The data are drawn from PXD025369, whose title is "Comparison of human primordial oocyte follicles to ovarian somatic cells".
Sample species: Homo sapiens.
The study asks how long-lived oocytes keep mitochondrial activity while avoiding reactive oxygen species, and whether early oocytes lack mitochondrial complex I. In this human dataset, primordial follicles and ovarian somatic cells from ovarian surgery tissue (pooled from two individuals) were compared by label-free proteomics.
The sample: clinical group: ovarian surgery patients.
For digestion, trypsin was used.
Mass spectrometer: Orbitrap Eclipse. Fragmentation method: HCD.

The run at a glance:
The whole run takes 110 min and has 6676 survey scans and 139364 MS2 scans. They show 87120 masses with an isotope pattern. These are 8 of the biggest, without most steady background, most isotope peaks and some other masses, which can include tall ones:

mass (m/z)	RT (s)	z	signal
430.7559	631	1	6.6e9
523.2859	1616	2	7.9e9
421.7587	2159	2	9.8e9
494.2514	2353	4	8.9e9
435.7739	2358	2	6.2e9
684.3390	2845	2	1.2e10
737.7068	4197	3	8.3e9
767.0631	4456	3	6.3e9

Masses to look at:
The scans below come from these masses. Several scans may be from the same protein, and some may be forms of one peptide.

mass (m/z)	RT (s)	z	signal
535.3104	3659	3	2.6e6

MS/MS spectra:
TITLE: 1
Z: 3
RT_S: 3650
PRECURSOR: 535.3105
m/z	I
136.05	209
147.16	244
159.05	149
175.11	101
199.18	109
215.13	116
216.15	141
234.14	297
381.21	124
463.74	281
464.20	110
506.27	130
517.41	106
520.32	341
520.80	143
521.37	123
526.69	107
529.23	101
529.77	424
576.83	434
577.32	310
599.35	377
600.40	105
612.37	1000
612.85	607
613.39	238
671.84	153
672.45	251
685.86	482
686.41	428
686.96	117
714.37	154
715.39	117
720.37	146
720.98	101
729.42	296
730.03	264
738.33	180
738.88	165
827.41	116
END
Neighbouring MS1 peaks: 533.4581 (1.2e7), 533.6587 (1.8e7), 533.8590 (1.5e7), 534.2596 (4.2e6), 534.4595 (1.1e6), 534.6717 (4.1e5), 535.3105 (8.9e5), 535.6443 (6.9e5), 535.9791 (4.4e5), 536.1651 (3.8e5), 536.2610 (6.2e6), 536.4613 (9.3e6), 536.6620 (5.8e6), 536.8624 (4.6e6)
Peak identities: 612.37: b10++; 576.83: b9++; 520.32: b8++; 234.14: y2+; 729.42: b12++; 463.74: b7++; 381.21: y3+; 521.37: b4-H2O+; 715.39: y12-H2O++
Top candidate: RRLLEEEIIAFSK 99%

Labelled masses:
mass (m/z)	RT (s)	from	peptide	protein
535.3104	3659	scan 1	RRLLEEEIIAFSK	SEPTIN10